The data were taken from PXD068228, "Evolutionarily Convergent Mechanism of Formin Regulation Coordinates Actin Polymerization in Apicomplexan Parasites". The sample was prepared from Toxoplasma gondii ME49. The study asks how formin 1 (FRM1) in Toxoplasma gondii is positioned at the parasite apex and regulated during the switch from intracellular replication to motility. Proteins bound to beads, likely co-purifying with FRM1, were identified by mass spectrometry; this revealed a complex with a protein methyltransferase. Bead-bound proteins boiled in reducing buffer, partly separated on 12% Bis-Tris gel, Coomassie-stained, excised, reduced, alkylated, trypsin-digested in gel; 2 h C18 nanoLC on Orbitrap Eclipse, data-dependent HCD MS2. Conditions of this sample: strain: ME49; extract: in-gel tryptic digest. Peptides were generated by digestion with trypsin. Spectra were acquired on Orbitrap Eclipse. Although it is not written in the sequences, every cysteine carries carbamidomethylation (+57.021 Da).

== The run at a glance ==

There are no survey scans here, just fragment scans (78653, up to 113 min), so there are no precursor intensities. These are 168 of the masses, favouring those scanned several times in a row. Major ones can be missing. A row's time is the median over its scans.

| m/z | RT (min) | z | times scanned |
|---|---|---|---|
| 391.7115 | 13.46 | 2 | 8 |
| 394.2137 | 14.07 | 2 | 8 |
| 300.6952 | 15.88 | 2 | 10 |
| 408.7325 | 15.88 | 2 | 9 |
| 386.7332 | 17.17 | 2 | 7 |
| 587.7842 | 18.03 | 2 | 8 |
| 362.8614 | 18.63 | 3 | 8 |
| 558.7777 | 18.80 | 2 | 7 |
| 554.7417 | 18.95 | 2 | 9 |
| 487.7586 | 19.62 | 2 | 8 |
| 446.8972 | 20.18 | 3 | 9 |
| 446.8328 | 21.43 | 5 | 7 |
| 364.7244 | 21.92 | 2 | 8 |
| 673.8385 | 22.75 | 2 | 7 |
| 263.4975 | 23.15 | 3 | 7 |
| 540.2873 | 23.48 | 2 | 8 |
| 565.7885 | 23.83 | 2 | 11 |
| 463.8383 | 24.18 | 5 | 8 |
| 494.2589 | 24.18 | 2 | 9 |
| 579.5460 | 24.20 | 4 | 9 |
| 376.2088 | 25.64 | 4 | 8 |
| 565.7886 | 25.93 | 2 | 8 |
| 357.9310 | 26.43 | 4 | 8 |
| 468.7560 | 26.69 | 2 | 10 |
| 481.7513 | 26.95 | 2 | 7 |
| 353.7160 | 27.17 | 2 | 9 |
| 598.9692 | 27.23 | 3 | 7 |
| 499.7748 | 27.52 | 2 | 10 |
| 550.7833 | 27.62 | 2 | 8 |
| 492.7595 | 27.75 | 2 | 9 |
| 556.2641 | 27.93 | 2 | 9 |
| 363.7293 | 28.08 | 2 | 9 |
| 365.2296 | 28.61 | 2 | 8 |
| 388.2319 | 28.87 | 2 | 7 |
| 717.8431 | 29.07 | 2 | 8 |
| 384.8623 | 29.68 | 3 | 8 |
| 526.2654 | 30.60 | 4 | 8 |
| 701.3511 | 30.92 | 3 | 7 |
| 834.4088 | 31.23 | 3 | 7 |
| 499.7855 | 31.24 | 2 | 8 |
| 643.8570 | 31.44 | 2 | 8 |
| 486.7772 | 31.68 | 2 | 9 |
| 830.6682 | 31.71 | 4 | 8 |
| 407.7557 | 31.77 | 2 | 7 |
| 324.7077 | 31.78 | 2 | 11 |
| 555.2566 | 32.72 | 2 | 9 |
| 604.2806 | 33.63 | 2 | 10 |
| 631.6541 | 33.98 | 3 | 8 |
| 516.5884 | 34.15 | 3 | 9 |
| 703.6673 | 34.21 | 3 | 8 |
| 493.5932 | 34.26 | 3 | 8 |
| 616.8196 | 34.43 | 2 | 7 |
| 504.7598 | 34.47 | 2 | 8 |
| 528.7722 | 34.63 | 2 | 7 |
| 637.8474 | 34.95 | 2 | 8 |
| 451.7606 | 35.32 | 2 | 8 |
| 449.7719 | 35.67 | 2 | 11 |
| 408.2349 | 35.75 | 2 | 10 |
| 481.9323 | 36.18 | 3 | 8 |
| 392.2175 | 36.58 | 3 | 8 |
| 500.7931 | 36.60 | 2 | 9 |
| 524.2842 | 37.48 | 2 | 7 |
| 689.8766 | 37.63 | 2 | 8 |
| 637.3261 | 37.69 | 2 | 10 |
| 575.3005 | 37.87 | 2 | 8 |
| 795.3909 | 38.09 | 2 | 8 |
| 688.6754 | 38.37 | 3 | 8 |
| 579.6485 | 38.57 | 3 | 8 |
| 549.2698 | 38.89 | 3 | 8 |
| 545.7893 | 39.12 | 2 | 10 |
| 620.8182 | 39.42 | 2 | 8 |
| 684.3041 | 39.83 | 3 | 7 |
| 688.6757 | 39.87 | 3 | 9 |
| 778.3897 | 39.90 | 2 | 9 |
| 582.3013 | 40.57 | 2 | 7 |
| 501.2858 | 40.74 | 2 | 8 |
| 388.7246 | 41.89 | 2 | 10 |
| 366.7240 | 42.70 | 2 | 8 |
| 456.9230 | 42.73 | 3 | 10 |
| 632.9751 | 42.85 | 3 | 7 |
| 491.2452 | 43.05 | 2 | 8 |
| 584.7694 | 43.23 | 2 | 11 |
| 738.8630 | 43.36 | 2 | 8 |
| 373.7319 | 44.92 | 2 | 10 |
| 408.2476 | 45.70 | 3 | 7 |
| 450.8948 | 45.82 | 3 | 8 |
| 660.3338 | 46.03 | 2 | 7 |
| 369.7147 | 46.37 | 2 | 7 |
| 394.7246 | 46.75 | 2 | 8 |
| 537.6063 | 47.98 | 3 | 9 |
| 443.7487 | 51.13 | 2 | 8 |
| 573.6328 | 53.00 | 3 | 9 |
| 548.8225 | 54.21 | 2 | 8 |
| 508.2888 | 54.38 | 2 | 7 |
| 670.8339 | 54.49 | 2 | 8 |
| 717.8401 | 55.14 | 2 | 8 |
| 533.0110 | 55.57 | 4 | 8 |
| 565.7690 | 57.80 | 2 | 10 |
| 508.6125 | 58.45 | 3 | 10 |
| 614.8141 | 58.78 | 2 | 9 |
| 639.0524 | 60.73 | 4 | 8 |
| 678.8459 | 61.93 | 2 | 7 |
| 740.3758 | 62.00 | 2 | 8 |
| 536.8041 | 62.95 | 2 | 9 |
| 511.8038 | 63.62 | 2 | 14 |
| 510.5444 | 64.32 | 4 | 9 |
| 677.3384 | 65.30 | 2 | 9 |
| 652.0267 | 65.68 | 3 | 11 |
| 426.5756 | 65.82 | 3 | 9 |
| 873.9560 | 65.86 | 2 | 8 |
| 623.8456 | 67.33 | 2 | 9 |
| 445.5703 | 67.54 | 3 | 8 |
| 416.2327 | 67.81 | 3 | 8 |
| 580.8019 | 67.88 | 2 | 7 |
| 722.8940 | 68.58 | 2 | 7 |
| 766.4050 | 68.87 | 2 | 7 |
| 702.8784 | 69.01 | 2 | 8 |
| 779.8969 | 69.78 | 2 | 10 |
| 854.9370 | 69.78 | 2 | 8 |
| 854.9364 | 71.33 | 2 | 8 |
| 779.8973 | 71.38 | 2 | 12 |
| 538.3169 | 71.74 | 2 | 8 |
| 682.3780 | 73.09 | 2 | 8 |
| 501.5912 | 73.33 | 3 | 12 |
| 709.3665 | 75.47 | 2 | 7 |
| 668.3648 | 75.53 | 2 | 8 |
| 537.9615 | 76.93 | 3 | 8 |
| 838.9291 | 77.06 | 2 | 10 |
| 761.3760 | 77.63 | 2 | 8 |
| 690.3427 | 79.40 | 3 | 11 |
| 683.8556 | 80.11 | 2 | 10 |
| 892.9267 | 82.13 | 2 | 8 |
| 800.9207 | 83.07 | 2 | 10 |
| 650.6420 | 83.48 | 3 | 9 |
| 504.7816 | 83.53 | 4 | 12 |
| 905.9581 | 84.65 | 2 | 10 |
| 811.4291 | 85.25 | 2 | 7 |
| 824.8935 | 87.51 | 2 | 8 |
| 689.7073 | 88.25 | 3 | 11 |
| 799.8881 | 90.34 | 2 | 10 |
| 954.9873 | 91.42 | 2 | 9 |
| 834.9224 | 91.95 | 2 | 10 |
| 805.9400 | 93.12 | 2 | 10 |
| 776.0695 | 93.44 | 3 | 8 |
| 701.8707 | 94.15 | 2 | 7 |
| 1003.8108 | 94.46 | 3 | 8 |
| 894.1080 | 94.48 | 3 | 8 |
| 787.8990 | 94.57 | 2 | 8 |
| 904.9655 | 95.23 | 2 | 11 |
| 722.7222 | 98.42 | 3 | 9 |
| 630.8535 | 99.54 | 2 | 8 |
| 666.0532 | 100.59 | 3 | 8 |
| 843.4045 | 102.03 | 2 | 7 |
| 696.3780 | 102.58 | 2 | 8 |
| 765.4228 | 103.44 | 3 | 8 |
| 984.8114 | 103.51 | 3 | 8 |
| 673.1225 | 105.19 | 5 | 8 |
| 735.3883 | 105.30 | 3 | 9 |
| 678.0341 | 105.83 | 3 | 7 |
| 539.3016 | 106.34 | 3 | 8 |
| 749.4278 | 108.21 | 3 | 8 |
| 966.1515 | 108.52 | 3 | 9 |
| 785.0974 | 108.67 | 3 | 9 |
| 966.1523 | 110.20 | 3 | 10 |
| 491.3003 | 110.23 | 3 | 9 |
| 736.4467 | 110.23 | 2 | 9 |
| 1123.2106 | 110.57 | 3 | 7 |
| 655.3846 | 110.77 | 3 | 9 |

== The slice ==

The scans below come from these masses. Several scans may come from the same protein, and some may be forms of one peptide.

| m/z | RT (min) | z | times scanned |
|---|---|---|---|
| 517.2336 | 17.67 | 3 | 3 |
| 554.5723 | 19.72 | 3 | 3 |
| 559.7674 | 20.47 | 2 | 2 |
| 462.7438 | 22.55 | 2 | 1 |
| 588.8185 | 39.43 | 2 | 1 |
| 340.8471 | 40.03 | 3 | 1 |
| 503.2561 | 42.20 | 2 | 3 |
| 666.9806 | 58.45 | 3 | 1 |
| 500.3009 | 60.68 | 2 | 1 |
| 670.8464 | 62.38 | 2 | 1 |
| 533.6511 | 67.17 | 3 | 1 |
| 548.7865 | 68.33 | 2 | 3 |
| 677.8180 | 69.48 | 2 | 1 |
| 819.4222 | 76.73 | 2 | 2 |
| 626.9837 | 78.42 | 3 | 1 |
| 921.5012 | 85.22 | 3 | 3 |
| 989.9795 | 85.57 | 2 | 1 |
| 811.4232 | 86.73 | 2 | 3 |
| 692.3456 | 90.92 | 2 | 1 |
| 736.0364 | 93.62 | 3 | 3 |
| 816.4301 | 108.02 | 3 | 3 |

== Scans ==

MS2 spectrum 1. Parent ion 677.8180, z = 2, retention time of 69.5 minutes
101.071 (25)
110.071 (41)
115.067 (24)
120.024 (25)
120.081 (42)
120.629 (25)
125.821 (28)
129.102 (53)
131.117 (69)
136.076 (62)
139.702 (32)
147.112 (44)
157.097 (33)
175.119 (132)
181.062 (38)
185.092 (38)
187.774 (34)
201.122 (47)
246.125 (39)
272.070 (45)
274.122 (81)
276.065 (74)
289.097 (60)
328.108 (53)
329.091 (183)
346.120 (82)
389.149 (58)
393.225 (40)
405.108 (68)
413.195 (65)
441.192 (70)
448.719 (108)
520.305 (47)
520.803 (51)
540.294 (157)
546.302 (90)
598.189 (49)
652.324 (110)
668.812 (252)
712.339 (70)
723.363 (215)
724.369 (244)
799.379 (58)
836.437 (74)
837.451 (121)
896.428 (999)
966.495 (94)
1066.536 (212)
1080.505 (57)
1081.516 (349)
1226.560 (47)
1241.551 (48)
Ranked matches:
- QCGLPSGDAFFR (99%)
Annotated peaks: {"101.071": "a1", "120.081": "Imm-F", "157.097": "int PS-CO", "175.119": "y1", "185.092": "int PS", "272.070": "b2-NH3", "289.097": "b2", "328.108": "b3-H2O", "329.091": "b3-NH3", "346.120": "b3", "441.192": "b4-H2O", "448.719": "y8²⁺", "540.294": "y4", "668.812": "precursor-H2O²⁺", "712.339": "y6", "799.379": "y7", "896.428": "y8", "1066.536": "y10", "1226.560": "y11"}
Likely also present: LCDEIAVCAFR, charge 2, m/z 677.32; its peaks: b2 274.122, b3 389.149, y3 393.225, y5 652.324, y6 723.363

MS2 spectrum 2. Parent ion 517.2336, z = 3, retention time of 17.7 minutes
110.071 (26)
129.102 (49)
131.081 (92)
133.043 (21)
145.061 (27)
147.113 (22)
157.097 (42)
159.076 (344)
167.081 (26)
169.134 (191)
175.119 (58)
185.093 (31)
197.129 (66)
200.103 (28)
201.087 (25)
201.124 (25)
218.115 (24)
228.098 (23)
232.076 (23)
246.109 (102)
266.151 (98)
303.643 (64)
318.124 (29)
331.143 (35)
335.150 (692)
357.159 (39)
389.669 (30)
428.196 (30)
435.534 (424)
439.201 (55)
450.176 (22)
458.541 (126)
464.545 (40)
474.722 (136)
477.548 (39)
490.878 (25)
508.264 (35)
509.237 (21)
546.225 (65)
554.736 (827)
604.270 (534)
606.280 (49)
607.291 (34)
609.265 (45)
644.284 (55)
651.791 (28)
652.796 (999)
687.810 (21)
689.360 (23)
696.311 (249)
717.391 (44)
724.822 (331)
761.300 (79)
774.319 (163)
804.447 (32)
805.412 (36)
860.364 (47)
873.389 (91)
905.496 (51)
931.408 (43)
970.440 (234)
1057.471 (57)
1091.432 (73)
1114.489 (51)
Ranked matches:
- TGSPVCAVGDRDCR (99%)
Annotated peaks: {"129.102": "int VG-CO", "131.081": "a2", "133.043": "Imm-C(cam)", "145.061": "int GS", "157.097": "int VG", "159.076": "b2", "167.081": "int SP-H2O", "169.134": "int PV-CO", "175.119": "y1", "185.093": "int SP", "197.129": "int PV", "218.115": "a3", "228.098": "b3-H2O", "232.076": "int CA", "246.109": "b3", "303.643": "y4²⁺", "318.124": "y2-NH3", "331.143": "int VCA", "335.150": "y2", "357.159": "int PVC", "389.669": "y6²⁺", "428.196": "int PVCA", "435.534": "y11³⁺", "439.201": "y7²⁺", "450.176": "y3", "464.545": "y12³⁺", "474.722": "y8²⁺", "546.225": "y9-NH3²⁺", "554.736": "y9²⁺", "604.270": "y10²⁺", "606.280": "y4", "644.284": "y11-NH3²⁺", "652.796": "y11²⁺", "696.311": "y12²⁺", "724.822": "y13²⁺", "761.300": "y6-NH3", "860.364": "y7-NH3", "931.408": "y8-NH3", "1091.432": "y9-NH3"}

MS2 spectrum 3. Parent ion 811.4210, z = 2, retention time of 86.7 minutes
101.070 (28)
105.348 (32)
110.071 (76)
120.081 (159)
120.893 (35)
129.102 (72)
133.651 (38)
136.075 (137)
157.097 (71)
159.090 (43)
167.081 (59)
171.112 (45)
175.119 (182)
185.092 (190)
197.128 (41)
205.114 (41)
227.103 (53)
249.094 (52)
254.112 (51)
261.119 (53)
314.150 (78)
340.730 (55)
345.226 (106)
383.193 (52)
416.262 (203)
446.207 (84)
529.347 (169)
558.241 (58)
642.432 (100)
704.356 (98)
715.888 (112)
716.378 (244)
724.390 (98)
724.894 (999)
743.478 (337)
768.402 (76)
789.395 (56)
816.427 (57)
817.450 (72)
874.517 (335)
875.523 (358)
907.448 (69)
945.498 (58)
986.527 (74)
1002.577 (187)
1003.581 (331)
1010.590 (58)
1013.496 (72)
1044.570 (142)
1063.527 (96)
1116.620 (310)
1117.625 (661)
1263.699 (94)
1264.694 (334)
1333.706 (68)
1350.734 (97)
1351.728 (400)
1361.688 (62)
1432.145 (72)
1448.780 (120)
Ranked matches:
- SSPSFNQMTLLAAVR (99%)
Annotated peaks: {"101.070": "Imm-Q", "120.081": "Imm-F", "175.119": "y1", "254.112": "b3-H2O", "345.226": "y3", "416.262": "y4", "446.207": "int PSFN", "529.347": "y5", "642.432": "y6", "724.390": "y13²⁺", "743.478": "y7", "874.517": "y8", "875.523": "y8 M+1", "1002.577": "y9", "1116.620": "y10", "1263.699": "y11", "1333.706": "y12-NH3", "1350.734": "y12"}

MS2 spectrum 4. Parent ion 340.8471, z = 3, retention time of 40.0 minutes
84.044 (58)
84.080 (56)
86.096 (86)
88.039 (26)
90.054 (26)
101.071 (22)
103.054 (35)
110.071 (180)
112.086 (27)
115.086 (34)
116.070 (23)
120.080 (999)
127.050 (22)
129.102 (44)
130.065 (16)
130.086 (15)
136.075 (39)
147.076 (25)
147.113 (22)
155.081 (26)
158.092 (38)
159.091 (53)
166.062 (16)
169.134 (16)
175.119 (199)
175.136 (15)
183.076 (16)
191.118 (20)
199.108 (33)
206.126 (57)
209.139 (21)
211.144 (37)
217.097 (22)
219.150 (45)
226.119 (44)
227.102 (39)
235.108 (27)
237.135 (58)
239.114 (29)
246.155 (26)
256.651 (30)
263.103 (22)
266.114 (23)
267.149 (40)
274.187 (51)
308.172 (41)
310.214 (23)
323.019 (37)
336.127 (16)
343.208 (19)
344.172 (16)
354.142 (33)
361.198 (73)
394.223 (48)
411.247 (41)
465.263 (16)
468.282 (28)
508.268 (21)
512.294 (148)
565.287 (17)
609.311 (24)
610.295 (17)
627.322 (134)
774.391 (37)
Ranked matches:
- VFFDTHVR (99%)
Annotated peaks: {"88.039": "Imm-D", "110.071": "Imm-H", "112.086": "Imm-R-NH3", "120.080": "Imm-F", "158.092": "y1-NH3", "175.119": "y1", "206.126": "y3²⁺", "209.139": "int HV-CO", "219.150": "a2", "235.108": "int FD-CO", "237.135": "int HV", "239.114": "int TH", "256.651": "y4²⁺", "263.103": "int FD", "274.187": "y2", "354.142": "int DTH", "394.223": "y3-NH3", "411.247": "y3", "512.294": "y4", "609.311": "y5-H2O", "627.322": "y5", "774.391": "y6"}

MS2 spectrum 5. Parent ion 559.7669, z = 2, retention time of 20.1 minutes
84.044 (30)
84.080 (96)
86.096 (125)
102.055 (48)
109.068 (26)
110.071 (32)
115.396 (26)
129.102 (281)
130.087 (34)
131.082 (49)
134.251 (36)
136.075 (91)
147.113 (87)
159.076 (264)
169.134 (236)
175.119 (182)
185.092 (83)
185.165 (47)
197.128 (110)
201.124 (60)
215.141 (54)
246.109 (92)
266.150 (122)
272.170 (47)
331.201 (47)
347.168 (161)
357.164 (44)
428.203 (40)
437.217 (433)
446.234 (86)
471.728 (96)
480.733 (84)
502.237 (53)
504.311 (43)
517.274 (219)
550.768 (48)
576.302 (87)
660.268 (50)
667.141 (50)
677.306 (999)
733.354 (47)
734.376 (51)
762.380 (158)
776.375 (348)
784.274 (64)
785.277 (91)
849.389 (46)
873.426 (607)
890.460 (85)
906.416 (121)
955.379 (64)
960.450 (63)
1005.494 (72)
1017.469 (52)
Relative to scan 2, the neutral mass is about 431.16 Da lighter. Shared peaks include scan 2's b2, b3 and y1. Moved by the same mass, divided by the ion's charge: that scan's y11²⁺ to 437.217 (y8²⁺ here), y12²⁺ to 480.733 (y9²⁺ here).
Ranked matches:
- TGSPVCAVGDR (99%)
Annotated peaks: {"131.082": "a2", "159.076": "b2", "169.134": "int PV-CO", "175.119": "y1", "185.092": "int SP", "197.128": "int PV", "246.109": "b3", "347.168": "y3", "437.217": "y8²⁺", "446.234": "y4", "471.728": "y9-H2O²⁺", "480.733": "y9²⁺", "517.274": "y5", "550.768": "precursor-H2O²⁺", "677.306": "y6", "776.375": "y7", "873.426": "y8", "960.450": "y9", "1017.469": "y10"}

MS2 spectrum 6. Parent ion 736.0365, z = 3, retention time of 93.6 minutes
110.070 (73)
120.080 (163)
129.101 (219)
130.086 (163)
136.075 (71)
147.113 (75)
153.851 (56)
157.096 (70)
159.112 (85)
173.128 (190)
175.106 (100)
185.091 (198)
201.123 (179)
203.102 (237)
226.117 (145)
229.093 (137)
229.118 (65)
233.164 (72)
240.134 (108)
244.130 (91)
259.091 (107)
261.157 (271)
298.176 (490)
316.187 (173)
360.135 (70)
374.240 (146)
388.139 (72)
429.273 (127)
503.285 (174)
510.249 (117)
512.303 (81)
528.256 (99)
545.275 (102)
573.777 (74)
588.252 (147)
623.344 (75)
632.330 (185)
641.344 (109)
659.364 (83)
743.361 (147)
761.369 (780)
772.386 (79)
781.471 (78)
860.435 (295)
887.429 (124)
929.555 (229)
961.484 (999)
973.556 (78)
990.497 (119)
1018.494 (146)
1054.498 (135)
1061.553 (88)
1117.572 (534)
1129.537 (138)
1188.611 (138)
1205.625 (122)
Ranked matches:
- TTLLTEMNNAGVTVEEEINK (99%)
Annotated peaks: {"129.101": "y1-H2O", "130.086": "y1-NH3", "147.113": "y1", "157.096": "int GV", "173.128": "int VT-CO", "175.106": "a2", "185.091": "b2-H2O", "201.123": "int VT", "203.102": "b2", "229.093": "int NN", "229.118": "int VE", "244.130": "y2-NH3", "259.091": "int EE", "261.157": "y2", "298.176": "b3-H2O", "316.187": "b3", "360.135": "int MNN", "374.240": "y3", "429.273": "b4", "503.285": "y4", "512.303": "b5-H2O", "632.330": "y5", "641.344": "b6-H2O", "659.364": "b6", "743.361": "y6-H2O", "761.369": "y6", "772.386": "b7-H2O", "860.435": "y7", "887.429": "b8-NH3", "961.484": "y8", "990.497": "a9", "1018.494": "b9", "1117.572": "y10", "1129.537": "b11-NH3", "1188.611": "y11"}

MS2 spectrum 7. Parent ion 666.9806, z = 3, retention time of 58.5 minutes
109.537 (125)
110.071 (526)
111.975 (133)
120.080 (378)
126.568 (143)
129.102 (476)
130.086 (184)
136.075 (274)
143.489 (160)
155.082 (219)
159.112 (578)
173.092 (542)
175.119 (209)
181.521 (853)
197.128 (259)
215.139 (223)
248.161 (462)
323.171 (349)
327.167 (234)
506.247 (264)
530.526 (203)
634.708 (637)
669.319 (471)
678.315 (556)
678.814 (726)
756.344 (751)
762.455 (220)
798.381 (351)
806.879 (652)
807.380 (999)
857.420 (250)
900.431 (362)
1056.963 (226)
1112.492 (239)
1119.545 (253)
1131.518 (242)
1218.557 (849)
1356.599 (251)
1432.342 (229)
Ranked matches:
- EASVSAVHSDFISYEETK (90%)
Annotated peaks: {"110.071": "Imm-H", "120.080": "Imm-F", "129.102": "y1-H2O", "130.086": "y1-NH3", "136.075": "Imm-Y", "173.092": "a2", "248.161": "y2", "506.247": "y4", "669.319": "y5", "678.315": "y11²⁺", "678.814": "y11²⁺ M+1", "756.344": "y6", "806.879": "y14²⁺", "807.380": "y14²⁺ M+1", "1112.492": "b11-H2O", "1131.518": "y9", "1218.557": "y10"}

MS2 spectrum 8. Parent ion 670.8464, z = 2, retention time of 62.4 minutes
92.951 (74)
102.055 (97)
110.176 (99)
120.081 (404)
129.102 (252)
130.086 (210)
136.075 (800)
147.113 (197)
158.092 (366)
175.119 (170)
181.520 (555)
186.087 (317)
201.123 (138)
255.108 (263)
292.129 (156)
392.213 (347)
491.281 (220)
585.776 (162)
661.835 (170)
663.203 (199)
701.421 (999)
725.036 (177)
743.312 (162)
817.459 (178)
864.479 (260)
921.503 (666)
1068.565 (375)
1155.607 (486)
Ranked matches:
- NASFGYPLVSGTK (99%)
Annotated peaks: {"120.081": "Imm-F", "129.102": "y1-H2O", "130.086": "y1-NH3", "136.075": "Imm-Y", "147.113": "y1", "158.092": "a2", "186.087": "b2", "255.108": "b3-H2O", "292.129": "int SFG", "392.213": "y4", "491.281": "y5", "661.835": "precursor-H2O²⁺", "701.421": "y7", "864.479": "y8", "921.503": "y9", "1068.565": "y10", "1155.607": "y11"}

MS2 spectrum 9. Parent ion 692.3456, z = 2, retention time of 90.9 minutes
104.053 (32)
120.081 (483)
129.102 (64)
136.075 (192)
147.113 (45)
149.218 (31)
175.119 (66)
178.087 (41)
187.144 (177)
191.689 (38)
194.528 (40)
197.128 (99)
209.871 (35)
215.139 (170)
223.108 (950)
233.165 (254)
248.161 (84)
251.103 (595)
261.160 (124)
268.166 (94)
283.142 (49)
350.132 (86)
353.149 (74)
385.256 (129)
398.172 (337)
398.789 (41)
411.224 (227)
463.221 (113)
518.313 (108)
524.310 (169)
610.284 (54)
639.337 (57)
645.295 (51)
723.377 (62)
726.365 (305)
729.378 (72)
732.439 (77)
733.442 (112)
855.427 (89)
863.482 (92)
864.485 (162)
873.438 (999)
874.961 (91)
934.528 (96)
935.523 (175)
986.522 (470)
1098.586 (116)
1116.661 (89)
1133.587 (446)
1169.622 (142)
Ranked matches:
- SYFIFSDIYTK (99%)
Annotated peaks: {"120.081": "Imm-F", "129.102": "y1-H2O", "136.075": "Imm-Y", "147.113": "y1", "223.108": "a2", "233.165": "int FI-CO", "248.161": "y2", "251.103": "b2", "261.160": "int FI", "398.172": "b3", "411.224": "y3", "463.221": "int IFSD", "524.310": "y4", "639.337": "y5", "726.365": "y6", "855.427": "y7-H2O", "873.438": "y7", "986.522": "y8", "1133.587": "y9"}

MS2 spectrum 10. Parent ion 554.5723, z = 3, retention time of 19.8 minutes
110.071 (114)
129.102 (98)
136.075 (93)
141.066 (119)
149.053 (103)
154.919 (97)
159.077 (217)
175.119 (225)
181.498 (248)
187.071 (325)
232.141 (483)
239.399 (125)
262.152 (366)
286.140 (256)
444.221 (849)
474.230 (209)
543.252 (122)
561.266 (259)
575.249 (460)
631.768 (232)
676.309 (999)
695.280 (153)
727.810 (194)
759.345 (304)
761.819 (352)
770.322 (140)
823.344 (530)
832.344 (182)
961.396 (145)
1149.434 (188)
Ranked matches:
- GEAAALGMEHSSCGER (90%)
Annotated peaks: {"110.071": "Imm-H", "159.077": "a2", "175.119": "y1", "187.071": "b2", "631.768": "y11²⁺", "695.280": "y6", "832.344": "y7", "961.396": "y8", "1149.434": "y10"}
Likely also present: ADVM(ox)TMPDGR, charge 2, m/z 554.74; its peaks: y2 232.141, b3 286.140, y4 444.221, y6 676.309, y7 823.344

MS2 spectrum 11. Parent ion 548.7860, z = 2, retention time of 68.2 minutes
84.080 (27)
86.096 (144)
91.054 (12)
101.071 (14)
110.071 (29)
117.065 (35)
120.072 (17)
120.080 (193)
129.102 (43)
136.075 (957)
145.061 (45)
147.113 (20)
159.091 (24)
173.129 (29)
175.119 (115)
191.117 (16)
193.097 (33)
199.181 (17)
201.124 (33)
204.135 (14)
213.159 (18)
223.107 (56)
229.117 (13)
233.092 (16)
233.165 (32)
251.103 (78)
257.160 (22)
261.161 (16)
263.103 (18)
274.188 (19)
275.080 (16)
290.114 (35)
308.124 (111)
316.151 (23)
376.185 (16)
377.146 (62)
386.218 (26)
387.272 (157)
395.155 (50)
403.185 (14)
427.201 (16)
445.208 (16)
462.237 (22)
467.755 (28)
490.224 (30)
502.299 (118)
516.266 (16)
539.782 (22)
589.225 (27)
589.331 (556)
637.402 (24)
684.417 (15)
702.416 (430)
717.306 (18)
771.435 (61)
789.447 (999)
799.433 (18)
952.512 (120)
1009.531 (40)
Ranked matches:
- SGYSLSDLVR (99%)
Annotated peaks: {"86.096": "Imm-L/I", "117.065": "a2", "136.075": "Imm-Y", "145.061": "b2", "173.129": "int SL-CO", "175.119": "y1", "201.124": "int SL", "213.159": "int LV", "223.107": "int YS-CO", "229.117": "int DL", "233.092": "int YS-H2O", "251.103": "int YS", "257.160": "y2-NH3", "274.188": "y2", "290.114": "b3-H2O", "308.124": "b3", "316.151": "int LSD", "377.146": "b4-H2O", "386.218": "y7-H2O²⁺", "387.272": "y3", "395.155": "b4", "403.185": "int SLSD", "467.755": "y8-H2O²⁺", "502.299": "y4", "539.782": "precursor-H2O²⁺", "589.331": "y5", "702.416": "y6", "771.435": "y7-H2O", "789.447": "y7", "952.512": "y8", "1009.531": "y9"}

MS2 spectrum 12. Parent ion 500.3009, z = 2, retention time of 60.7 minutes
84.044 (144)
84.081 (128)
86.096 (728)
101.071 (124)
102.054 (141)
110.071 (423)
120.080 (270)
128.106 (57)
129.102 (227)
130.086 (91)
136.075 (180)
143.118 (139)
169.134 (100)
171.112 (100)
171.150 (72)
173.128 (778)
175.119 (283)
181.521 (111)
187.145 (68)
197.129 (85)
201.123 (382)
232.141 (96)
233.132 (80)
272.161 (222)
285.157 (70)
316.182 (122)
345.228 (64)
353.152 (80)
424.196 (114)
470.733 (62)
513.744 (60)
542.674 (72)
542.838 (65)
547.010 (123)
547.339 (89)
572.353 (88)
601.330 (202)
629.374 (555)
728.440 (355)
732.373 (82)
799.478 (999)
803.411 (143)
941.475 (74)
Ranked matches:
- SIAVGNLIGR (99%)
Annotated peaks: {"86.096": "Imm-L/I", "143.118": "int AV-CO", "171.112": "int AV", "173.128": "a2", "175.119": "y1", "201.123": "b2", "232.141": "y2", "272.161": "b3", "285.157": "int GNL", "345.228": "y3", "572.353": "y5", "629.374": "y6", "728.440": "y7", "799.478": "y8"}

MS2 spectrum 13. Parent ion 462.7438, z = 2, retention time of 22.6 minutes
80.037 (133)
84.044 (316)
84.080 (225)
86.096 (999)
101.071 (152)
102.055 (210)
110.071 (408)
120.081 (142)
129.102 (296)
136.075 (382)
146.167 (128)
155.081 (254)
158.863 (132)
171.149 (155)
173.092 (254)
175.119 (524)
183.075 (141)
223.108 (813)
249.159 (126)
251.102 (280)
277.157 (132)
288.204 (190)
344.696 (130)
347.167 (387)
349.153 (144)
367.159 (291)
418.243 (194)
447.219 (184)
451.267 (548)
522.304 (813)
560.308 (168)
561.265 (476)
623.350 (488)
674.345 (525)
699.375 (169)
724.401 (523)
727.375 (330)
Ranked matches:
- EATTAYLR (99%)
Annotated peaks: {"84.044": "Imm-E-H2O", "86.096": "Imm-L/I", "102.055": "a1", "136.075": "Imm-Y", "173.092": "a2", "175.119": "y1", "183.075": "b2-H2O", "249.159": "int YL-CO", "277.157": "int YL", "288.204": "y2", "451.267": "y3", "522.304": "y4", "623.350": "y5", "724.401": "y6"}

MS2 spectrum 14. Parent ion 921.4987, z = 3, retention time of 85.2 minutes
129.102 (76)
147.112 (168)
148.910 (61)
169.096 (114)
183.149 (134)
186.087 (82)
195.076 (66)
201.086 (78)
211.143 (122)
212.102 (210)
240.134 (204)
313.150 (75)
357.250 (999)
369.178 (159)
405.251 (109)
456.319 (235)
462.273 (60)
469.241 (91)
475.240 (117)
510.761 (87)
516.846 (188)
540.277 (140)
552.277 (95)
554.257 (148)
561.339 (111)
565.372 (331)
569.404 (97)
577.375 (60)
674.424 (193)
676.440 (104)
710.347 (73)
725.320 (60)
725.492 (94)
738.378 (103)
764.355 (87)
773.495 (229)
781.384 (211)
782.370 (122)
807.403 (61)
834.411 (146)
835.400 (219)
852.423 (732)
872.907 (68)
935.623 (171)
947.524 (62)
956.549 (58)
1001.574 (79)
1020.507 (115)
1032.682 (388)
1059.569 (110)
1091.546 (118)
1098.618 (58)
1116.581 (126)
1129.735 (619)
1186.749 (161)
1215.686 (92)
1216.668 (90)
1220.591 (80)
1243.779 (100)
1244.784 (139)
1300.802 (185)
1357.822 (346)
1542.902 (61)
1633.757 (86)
Ranked matches:
- NPTPAASAAAPAAEGQGGGGPPPIGVIVPIK (98%)
Annotated peaks: {"129.102": "y1-H2O", "147.112": "y1", "169.096": "int PA", "183.149": "int PI-CO", "186.087": "int GQ", "195.076": "b2-NH3", "201.086": "int AE", "211.143": "int PI", "212.102": "b2", "240.134": "int PAA", "313.150": "b3", "357.250": "y3", "369.178": "int PAAE", "405.251": "int PPPI", "456.319": "y4", "462.273": "int PPPIG", "469.241": "int PAASAA", "516.846": "y10²⁺", "552.277": "b6", "554.257": "int PAAEGQ", "561.339": "int PPPIGV", "565.372": "y11²⁺", "569.404": "y5", "577.375": "int PPIGVI", "710.347": "b8", "725.492": "y7", "764.355": "b9-NH3", "781.384": "b9", "834.411": "b10-H2O", "835.400": "b10-NH3", "852.423": "b10", "935.623": "y9", "947.524": "y21-NH3²⁺", "1020.507": "b12", "1032.682": "y10", "1091.546": "b13", "1129.735": "y11", "1186.749": "y12", "1216.668": "y28-H2O²⁺", "1220.591": "b14", "1243.779": "y13", "1244.784": "y13 M+1", "1300.802": "y14", "1357.822": "y15", "1542.902": "y17", "1633.757": "b20"}

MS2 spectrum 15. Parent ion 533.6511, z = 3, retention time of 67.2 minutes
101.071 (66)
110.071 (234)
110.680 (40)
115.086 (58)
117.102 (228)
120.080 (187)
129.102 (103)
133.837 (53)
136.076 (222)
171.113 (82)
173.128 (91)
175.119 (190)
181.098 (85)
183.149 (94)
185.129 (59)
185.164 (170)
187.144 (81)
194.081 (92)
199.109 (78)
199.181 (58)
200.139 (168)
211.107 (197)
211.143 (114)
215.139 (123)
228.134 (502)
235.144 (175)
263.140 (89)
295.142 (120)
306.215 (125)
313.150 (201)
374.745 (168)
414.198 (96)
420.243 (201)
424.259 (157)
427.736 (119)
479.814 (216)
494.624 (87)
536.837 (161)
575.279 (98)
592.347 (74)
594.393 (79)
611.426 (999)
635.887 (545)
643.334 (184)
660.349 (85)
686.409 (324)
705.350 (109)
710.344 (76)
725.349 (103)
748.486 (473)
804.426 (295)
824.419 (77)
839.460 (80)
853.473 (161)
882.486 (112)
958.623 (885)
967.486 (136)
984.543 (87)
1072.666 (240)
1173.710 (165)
Ranked matches:
- VQTPTNPLHPLLIR (99%)
Annotated peaks: {"101.071": "Imm-Q", "110.071": "Imm-H", "171.113": "int TP-CO", "175.119": "y1", "181.098": "int TP-H2O", "183.149": "int PL-CO", "199.109": "int TP", "200.139": "a2", "211.107": "b2-NH3", "211.143": "int PL", "228.134": "b2", "295.142": "int PTN-H2O", "306.215": "y5²⁺", "313.150": "int PTN", "374.745": "y6²⁺", "414.198": "int TPTN", "424.259": "y11³⁺", "479.814": "y8²⁺", "536.837": "y9²⁺", "594.393": "y5-NH3", "611.426": "y5", "635.887": "y11²⁺", "660.349": "int PTNPLH", "686.409": "y12²⁺", "748.486": "y6", "958.623": "y8", "1072.666": "y9", "1173.710": "y10"}

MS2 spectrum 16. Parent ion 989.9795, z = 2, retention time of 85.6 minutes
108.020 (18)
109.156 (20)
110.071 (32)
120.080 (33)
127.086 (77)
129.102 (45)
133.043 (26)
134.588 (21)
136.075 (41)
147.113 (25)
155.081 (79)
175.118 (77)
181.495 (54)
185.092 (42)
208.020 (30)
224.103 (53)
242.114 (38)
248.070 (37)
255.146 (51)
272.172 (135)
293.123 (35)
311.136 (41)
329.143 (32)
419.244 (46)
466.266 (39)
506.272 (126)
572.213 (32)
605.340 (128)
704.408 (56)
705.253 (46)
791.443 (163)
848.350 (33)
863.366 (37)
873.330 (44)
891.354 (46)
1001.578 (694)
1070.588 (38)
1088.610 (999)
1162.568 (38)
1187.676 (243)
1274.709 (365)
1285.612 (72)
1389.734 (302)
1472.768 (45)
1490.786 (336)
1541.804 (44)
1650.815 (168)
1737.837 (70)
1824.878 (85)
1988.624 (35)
Ranked matches:
- GPSSCTDSVSPLSVVSFPR (99%)
Annotated peaks: {"120.080": "Imm-F", "127.086": "a2", "133.043": "Imm-C(cam)", "155.081": "b2", "175.118": "y1", "185.092": "int PS", "224.103": "b3-H2O", "242.114": "b3", "248.070": "int SC", "255.146": "y2-NH3", "272.172": "y2", "311.136": "b4-H2O", "329.143": "b4", "419.244": "y3", "506.272": "y4", "572.213": "b6-H2O", "605.340": "y5", "704.408": "y6", "705.253": "b7", "791.443": "y7", "891.354": "b9", "1001.578": "y9", "1088.610": "y10", "1187.676": "y11", "1274.709": "y12", "1389.734": "y13", "1472.768": "y14-H2O", "1490.786": "y14", "1650.815": "y15", "1737.837": "y16", "1824.878": "y17"}

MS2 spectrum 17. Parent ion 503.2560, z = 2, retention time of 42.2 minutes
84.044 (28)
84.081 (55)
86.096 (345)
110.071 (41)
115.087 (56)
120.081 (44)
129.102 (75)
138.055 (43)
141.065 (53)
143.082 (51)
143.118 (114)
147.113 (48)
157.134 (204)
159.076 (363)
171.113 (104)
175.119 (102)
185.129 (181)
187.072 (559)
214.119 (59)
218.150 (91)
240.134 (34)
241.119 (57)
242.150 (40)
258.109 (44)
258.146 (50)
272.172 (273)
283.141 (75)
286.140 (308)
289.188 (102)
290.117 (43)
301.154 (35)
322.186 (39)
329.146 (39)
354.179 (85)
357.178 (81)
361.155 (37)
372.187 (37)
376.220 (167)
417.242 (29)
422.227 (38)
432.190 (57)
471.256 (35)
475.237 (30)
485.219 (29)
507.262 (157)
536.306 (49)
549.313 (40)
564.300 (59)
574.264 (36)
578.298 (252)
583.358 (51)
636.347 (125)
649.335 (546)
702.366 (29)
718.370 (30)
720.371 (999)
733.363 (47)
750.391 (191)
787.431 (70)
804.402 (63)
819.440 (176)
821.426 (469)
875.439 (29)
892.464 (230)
Ranked matches:
- DAVAAAMSAAK (99%)
Annotated peaks: {"84.081": "Imm-K-NH3", "115.087": "int AA-CO", "129.102": "y1-H2O", "143.082": "int AA", "143.118": "int AV-CO", "147.113": "y1", "159.076": "a2", "171.113": "int AV", "187.072": "b2", "214.119": "int AAA", "218.150": "y2", "242.150": "int AVA", "258.146": "a3", "286.140": "b3", "289.188": "y3", "290.117": "int AMS", "357.178": "b4", "361.155": "int AAMS", "376.220": "y4", "507.262": "y5", "578.298": "y6", "649.335": "y7", "702.366": "y8-H2O", "720.371": "y8", "819.440": "y9"}
Likely also present: LAANSNLFR, charge 2, m/z 503.28; its peaks: y1 175.119, b2 185.129, y2 322.186, y4 549.313, y5 636.347, y6 750.391, y7 821.426, y8 892.464

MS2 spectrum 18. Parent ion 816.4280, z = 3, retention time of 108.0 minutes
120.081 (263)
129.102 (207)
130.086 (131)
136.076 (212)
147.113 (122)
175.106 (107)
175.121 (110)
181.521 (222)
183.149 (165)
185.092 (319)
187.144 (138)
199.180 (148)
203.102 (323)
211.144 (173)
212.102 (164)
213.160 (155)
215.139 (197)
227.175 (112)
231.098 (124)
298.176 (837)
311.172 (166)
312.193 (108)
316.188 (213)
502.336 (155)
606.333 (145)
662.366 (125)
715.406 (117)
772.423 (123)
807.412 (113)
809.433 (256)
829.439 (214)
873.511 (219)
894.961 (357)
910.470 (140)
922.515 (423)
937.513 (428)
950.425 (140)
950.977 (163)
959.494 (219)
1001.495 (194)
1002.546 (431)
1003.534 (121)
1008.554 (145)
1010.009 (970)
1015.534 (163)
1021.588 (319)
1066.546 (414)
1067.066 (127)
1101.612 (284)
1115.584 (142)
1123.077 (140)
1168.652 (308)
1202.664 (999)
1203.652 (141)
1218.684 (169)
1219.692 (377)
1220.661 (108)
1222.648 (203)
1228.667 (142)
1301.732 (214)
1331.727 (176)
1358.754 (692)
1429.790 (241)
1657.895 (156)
Relative to scan 6, the neutral mass is about 241.17 Da heavier. Recurring here: that scan's b2, b3 and y1. Moved by the same mass: scan 6's y2 to 502.336 (y4 here), y5 to 873.511 (y7 here), y6 to 1002.546 (y8 here), y7 to 1101.612 (y9 here), y8 to 1202.664 (y10 here).
Ranked matches:
- TTLLTEMNNAGVTVEEEINKLK (99%)
Annotated peaks: {"129.102": "y1-H2O", "130.086": "y1-NH3", "147.113": "y1", "175.106": "a2", "185.092": "b2-H2O", "187.144": "int TL-CO", "199.180": "int LL-CO", "203.102": "b2", "215.139": "int TL", "227.175": "int LL", "231.098": "int TE", "298.176": "b3-H2O", "316.188": "b3", "502.336": "y4", "715.406": "y13²⁺", "772.423": "y14²⁺", "829.439": "y15²⁺", "873.511": "y7", "894.961": "y16²⁺", "950.977": "y17-NH3²⁺", "959.494": "y17²⁺", "1001.495": "y18-NH3²⁺", "1002.546": "y8", "1010.009": "y18²⁺", "1066.546": "y19²⁺", "1101.612": "y9", "1123.077": "y20²⁺", "1202.664": "y10", "1301.732": "y11", "1358.754": "y12", "1429.790": "y13", "1657.895": "y15"}

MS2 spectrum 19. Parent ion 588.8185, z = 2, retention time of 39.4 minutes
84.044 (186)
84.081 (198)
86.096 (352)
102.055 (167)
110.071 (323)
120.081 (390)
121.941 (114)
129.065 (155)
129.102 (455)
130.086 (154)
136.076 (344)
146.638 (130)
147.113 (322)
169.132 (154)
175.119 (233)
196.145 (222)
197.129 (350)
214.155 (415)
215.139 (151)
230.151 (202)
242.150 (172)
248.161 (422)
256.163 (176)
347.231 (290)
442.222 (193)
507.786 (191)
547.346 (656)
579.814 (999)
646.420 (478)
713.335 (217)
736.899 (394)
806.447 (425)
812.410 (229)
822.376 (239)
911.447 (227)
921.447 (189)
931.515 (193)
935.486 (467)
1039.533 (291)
Ranked matches:
- QLECVTVVTK (99%)
Annotated peaks: {"84.044": "Imm-E-H2O", "84.081": "Imm-K-NH3", "86.096": "Imm-L/I", "102.055": "Imm-E", "129.102": "y1-H2O", "130.086": "y1-NH3", "147.113": "y1", "214.155": "a2", "230.151": "y2-H2O", "242.150": "b2", "248.161": "y2", "347.231": "y3", "547.346": "y5", "579.814": "precursor-H2O²⁺", "646.420": "y6", "713.335": "b6-H2O", "806.447": "y7", "935.486": "y8"}

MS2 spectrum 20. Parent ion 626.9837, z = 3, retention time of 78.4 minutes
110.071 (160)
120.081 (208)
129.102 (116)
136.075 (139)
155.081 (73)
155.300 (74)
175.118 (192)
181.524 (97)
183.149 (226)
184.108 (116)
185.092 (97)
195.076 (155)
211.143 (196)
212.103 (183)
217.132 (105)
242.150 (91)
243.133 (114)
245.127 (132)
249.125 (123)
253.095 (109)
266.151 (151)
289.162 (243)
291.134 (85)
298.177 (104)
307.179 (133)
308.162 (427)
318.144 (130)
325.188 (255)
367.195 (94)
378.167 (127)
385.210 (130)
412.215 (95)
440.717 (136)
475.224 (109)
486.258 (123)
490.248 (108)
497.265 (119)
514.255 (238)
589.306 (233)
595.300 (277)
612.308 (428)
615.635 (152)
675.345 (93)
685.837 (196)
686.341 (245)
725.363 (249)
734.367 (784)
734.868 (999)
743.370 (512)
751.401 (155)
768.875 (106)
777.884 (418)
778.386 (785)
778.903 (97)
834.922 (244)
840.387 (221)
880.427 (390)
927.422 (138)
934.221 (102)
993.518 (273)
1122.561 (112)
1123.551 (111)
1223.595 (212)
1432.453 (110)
Ranked matches:
- NPLSPFTELHDPIENR (99%)
Annotated peaks: {"110.071": "Imm-H", "120.081": "Imm-F", "175.118": "y1", "183.149": "int PL-CO", "184.108": "a2", "185.092": "int SP", "195.076": "b2-NH3", "211.143": "int PL", "212.103": "b2", "217.132": "int PF-CO", "243.133": "int EL", "245.127": "int PF", "249.125": "int FT", "253.095": "int HD", "266.151": "y4²⁺", "289.162": "y2", "298.177": "int PLS", "307.179": "b3-H2O", "308.162": "b3-NH3", "325.188": "b3", "378.167": "int FTE", "412.215": "b4", "440.717": "y7²⁺", "497.265": "y8²⁺", "514.255": "y4-NH3", "612.308": "y10²⁺", "685.837": "y11²⁺", "686.341": "y11²⁺ M+1", "725.363": "y6-H2O", "734.367": "y12²⁺", "734.868": "y12²⁺ M+1", "743.370": "y6", "768.875": "y13-H2O²⁺", "777.884": "y13²⁺", "880.427": "y7", "993.518": "y8", "1122.561": "y9", "1223.595": "y10"}

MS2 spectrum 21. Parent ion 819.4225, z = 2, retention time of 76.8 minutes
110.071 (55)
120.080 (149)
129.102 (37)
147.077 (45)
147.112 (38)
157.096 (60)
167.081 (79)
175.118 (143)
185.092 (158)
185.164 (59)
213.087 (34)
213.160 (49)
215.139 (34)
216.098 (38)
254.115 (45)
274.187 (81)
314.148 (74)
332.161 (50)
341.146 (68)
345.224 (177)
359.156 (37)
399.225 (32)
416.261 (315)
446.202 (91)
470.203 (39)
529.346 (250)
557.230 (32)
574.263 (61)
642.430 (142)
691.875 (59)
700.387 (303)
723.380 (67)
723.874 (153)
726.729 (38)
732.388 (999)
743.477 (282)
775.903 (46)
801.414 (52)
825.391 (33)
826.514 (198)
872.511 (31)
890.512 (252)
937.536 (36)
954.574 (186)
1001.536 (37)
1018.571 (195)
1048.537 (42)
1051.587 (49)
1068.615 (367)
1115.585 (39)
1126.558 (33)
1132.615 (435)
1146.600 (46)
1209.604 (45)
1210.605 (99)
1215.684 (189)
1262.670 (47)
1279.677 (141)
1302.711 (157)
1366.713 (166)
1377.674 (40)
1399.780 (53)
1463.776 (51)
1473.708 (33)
Compared with scan 3, this peptide measures about 16.00 Da heavier. Recurring here: scan 3's y1, y3, y4, y5, y6 and y7. Moved by the same mass: scan 3's y8 to 890.512, y9 to 1018.571, y10 to 1132.615, y11 to 1279.677, y12 to 1366.713.
Ranked matches:
- SSPSFNQM(ox)TLLAAVR (99%)
Annotated peaks: {"120.080": "Imm-F", "147.077": "a2", "157.096": "int SP-CO", "167.081": "int SP-H2O", "175.118": "y1", "185.092": "int SP", "215.139": "int TL", "254.115": "b3-H2O", "274.187": "y2", "314.148": "int PSF-H2O", "332.161": "int PSF", "341.146": "b4-H2O", "345.224": "y3", "359.156": "b4", "416.261": "y4", "446.202": "int PSFN", "529.346": "y5", "574.263": "int PSFNQ", "642.430": "y6", "700.387": "y13-CH4SO²⁺", "723.380": "y13-H2O²⁺", "723.874": "y13-NH3²⁺", "732.388": "y13²⁺", "743.477": "y7", "775.903": "y14²⁺", "826.514": "y8-CH4SO", "890.512": "y8", "954.574": "y9-CH4SO", "1001.536": "y9-NH3", "1018.571": "y9", "1068.615": "y10-CH4SO", "1115.585": "y10-NH3", "1132.615": "y10", "1215.684": "y11-CH4SO", "1279.677": "y11", "1302.711": "y12-CH4SO", "1366.713": "y12", "1463.776": "y13"}

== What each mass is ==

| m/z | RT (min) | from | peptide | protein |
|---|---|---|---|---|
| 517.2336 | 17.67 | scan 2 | TGSPVCAVGDRDCR | Transmembrane protein (S8GNF7) |
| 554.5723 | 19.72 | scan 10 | GEAAALGMEHSSCGER | Transmembrane protein (S8GNF7) |
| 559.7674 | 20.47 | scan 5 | TGSPVCAVGDR | Transmembrane protein (S8GNF7) |
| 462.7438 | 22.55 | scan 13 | EATTAYLR | SPX domain-containing protein (S8ENU3) |
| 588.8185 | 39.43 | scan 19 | QLECVTVVTK | Uncharacterized protein (S8GK29) |
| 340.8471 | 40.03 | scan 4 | VFFDTHVR | SPX domain-containing protein (S8ENU3) |
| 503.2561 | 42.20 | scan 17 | DAVAAAMSAAK | Transmembrane protein (S8GNF7) |
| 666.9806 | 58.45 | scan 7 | EASVSAVHSDFISYEETK | Uncharacterized protein (S8GK29) |
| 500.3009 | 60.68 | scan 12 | SIAVGNLIGR | SPX domain-containing protein (S8ENU3) |
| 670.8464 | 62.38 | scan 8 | NASFGYPLVSGTK | Uncharacterized protein (S8GK29) |
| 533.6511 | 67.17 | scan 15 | VQTPTNPLHPLLIR | Uncharacterized protein (S8GK29) |
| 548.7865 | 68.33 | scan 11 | SGYSLSDLVR | Transmembrane protein (S8GNF7) |
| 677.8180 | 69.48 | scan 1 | QCGLPSGDAFFR | Uncharacterized protein (S8GK29) |
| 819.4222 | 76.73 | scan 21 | SSPSFNQM(ox)TLLAAVR | Transmembrane protein (S8GNF7) |
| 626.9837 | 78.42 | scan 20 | NPLSPFTELHDPIENR | Uncharacterized protein (S8GK29) |
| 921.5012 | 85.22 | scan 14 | NPTPAASAAAPAAEGQGGGGPPPIGVIVPIK | Transmembrane protein (S8GNF7) |
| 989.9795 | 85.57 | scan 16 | GPSSCTDSVSPLSVVSFPR | Uncharacterized protein (S8GK29) |
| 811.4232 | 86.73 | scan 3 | SSPSFNQMTLLAAVR | Transmembrane protein (S8GNF7) |
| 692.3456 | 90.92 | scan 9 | SYFIFSDIYTK | Transmembrane protein (S8GNF7) |
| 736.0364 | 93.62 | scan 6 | TTLLTEMNNAGVTVEEEINK | Transmembrane protein (S8GNF7) |
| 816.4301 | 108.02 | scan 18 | TTLLTEMNNAGVTVEEEINKLK | Transmembrane protein (S8GNF7) |

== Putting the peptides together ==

- Scans 1, 7, 8, 15, 16, 19 and 20: 7 peptides of Uncharacterized protein (TGME49_232560, S8GK29). These scans cover residues 53-83, 100-130, 169-178, 257-272 and 351-364 of its 1822 residues.
- Scans 2, 3, 5, 6, 9, 10, 11, 14, 17, 18 and 21: 10 peptides of Transmembrane protein (TGME49_203600, S8GNF7). These scans cover residues 61-91, 96-106, 194-207, 294-315, 322-331, 339-369 and 371-381 of its 439 residues.
- Scans 4, 12 and 13: 3 peptides of SPX domain-containing protein (TGME49_248550, S8ENU3). These scans cover residues 290-297, 305-312 and 751-760 of its 854 residues.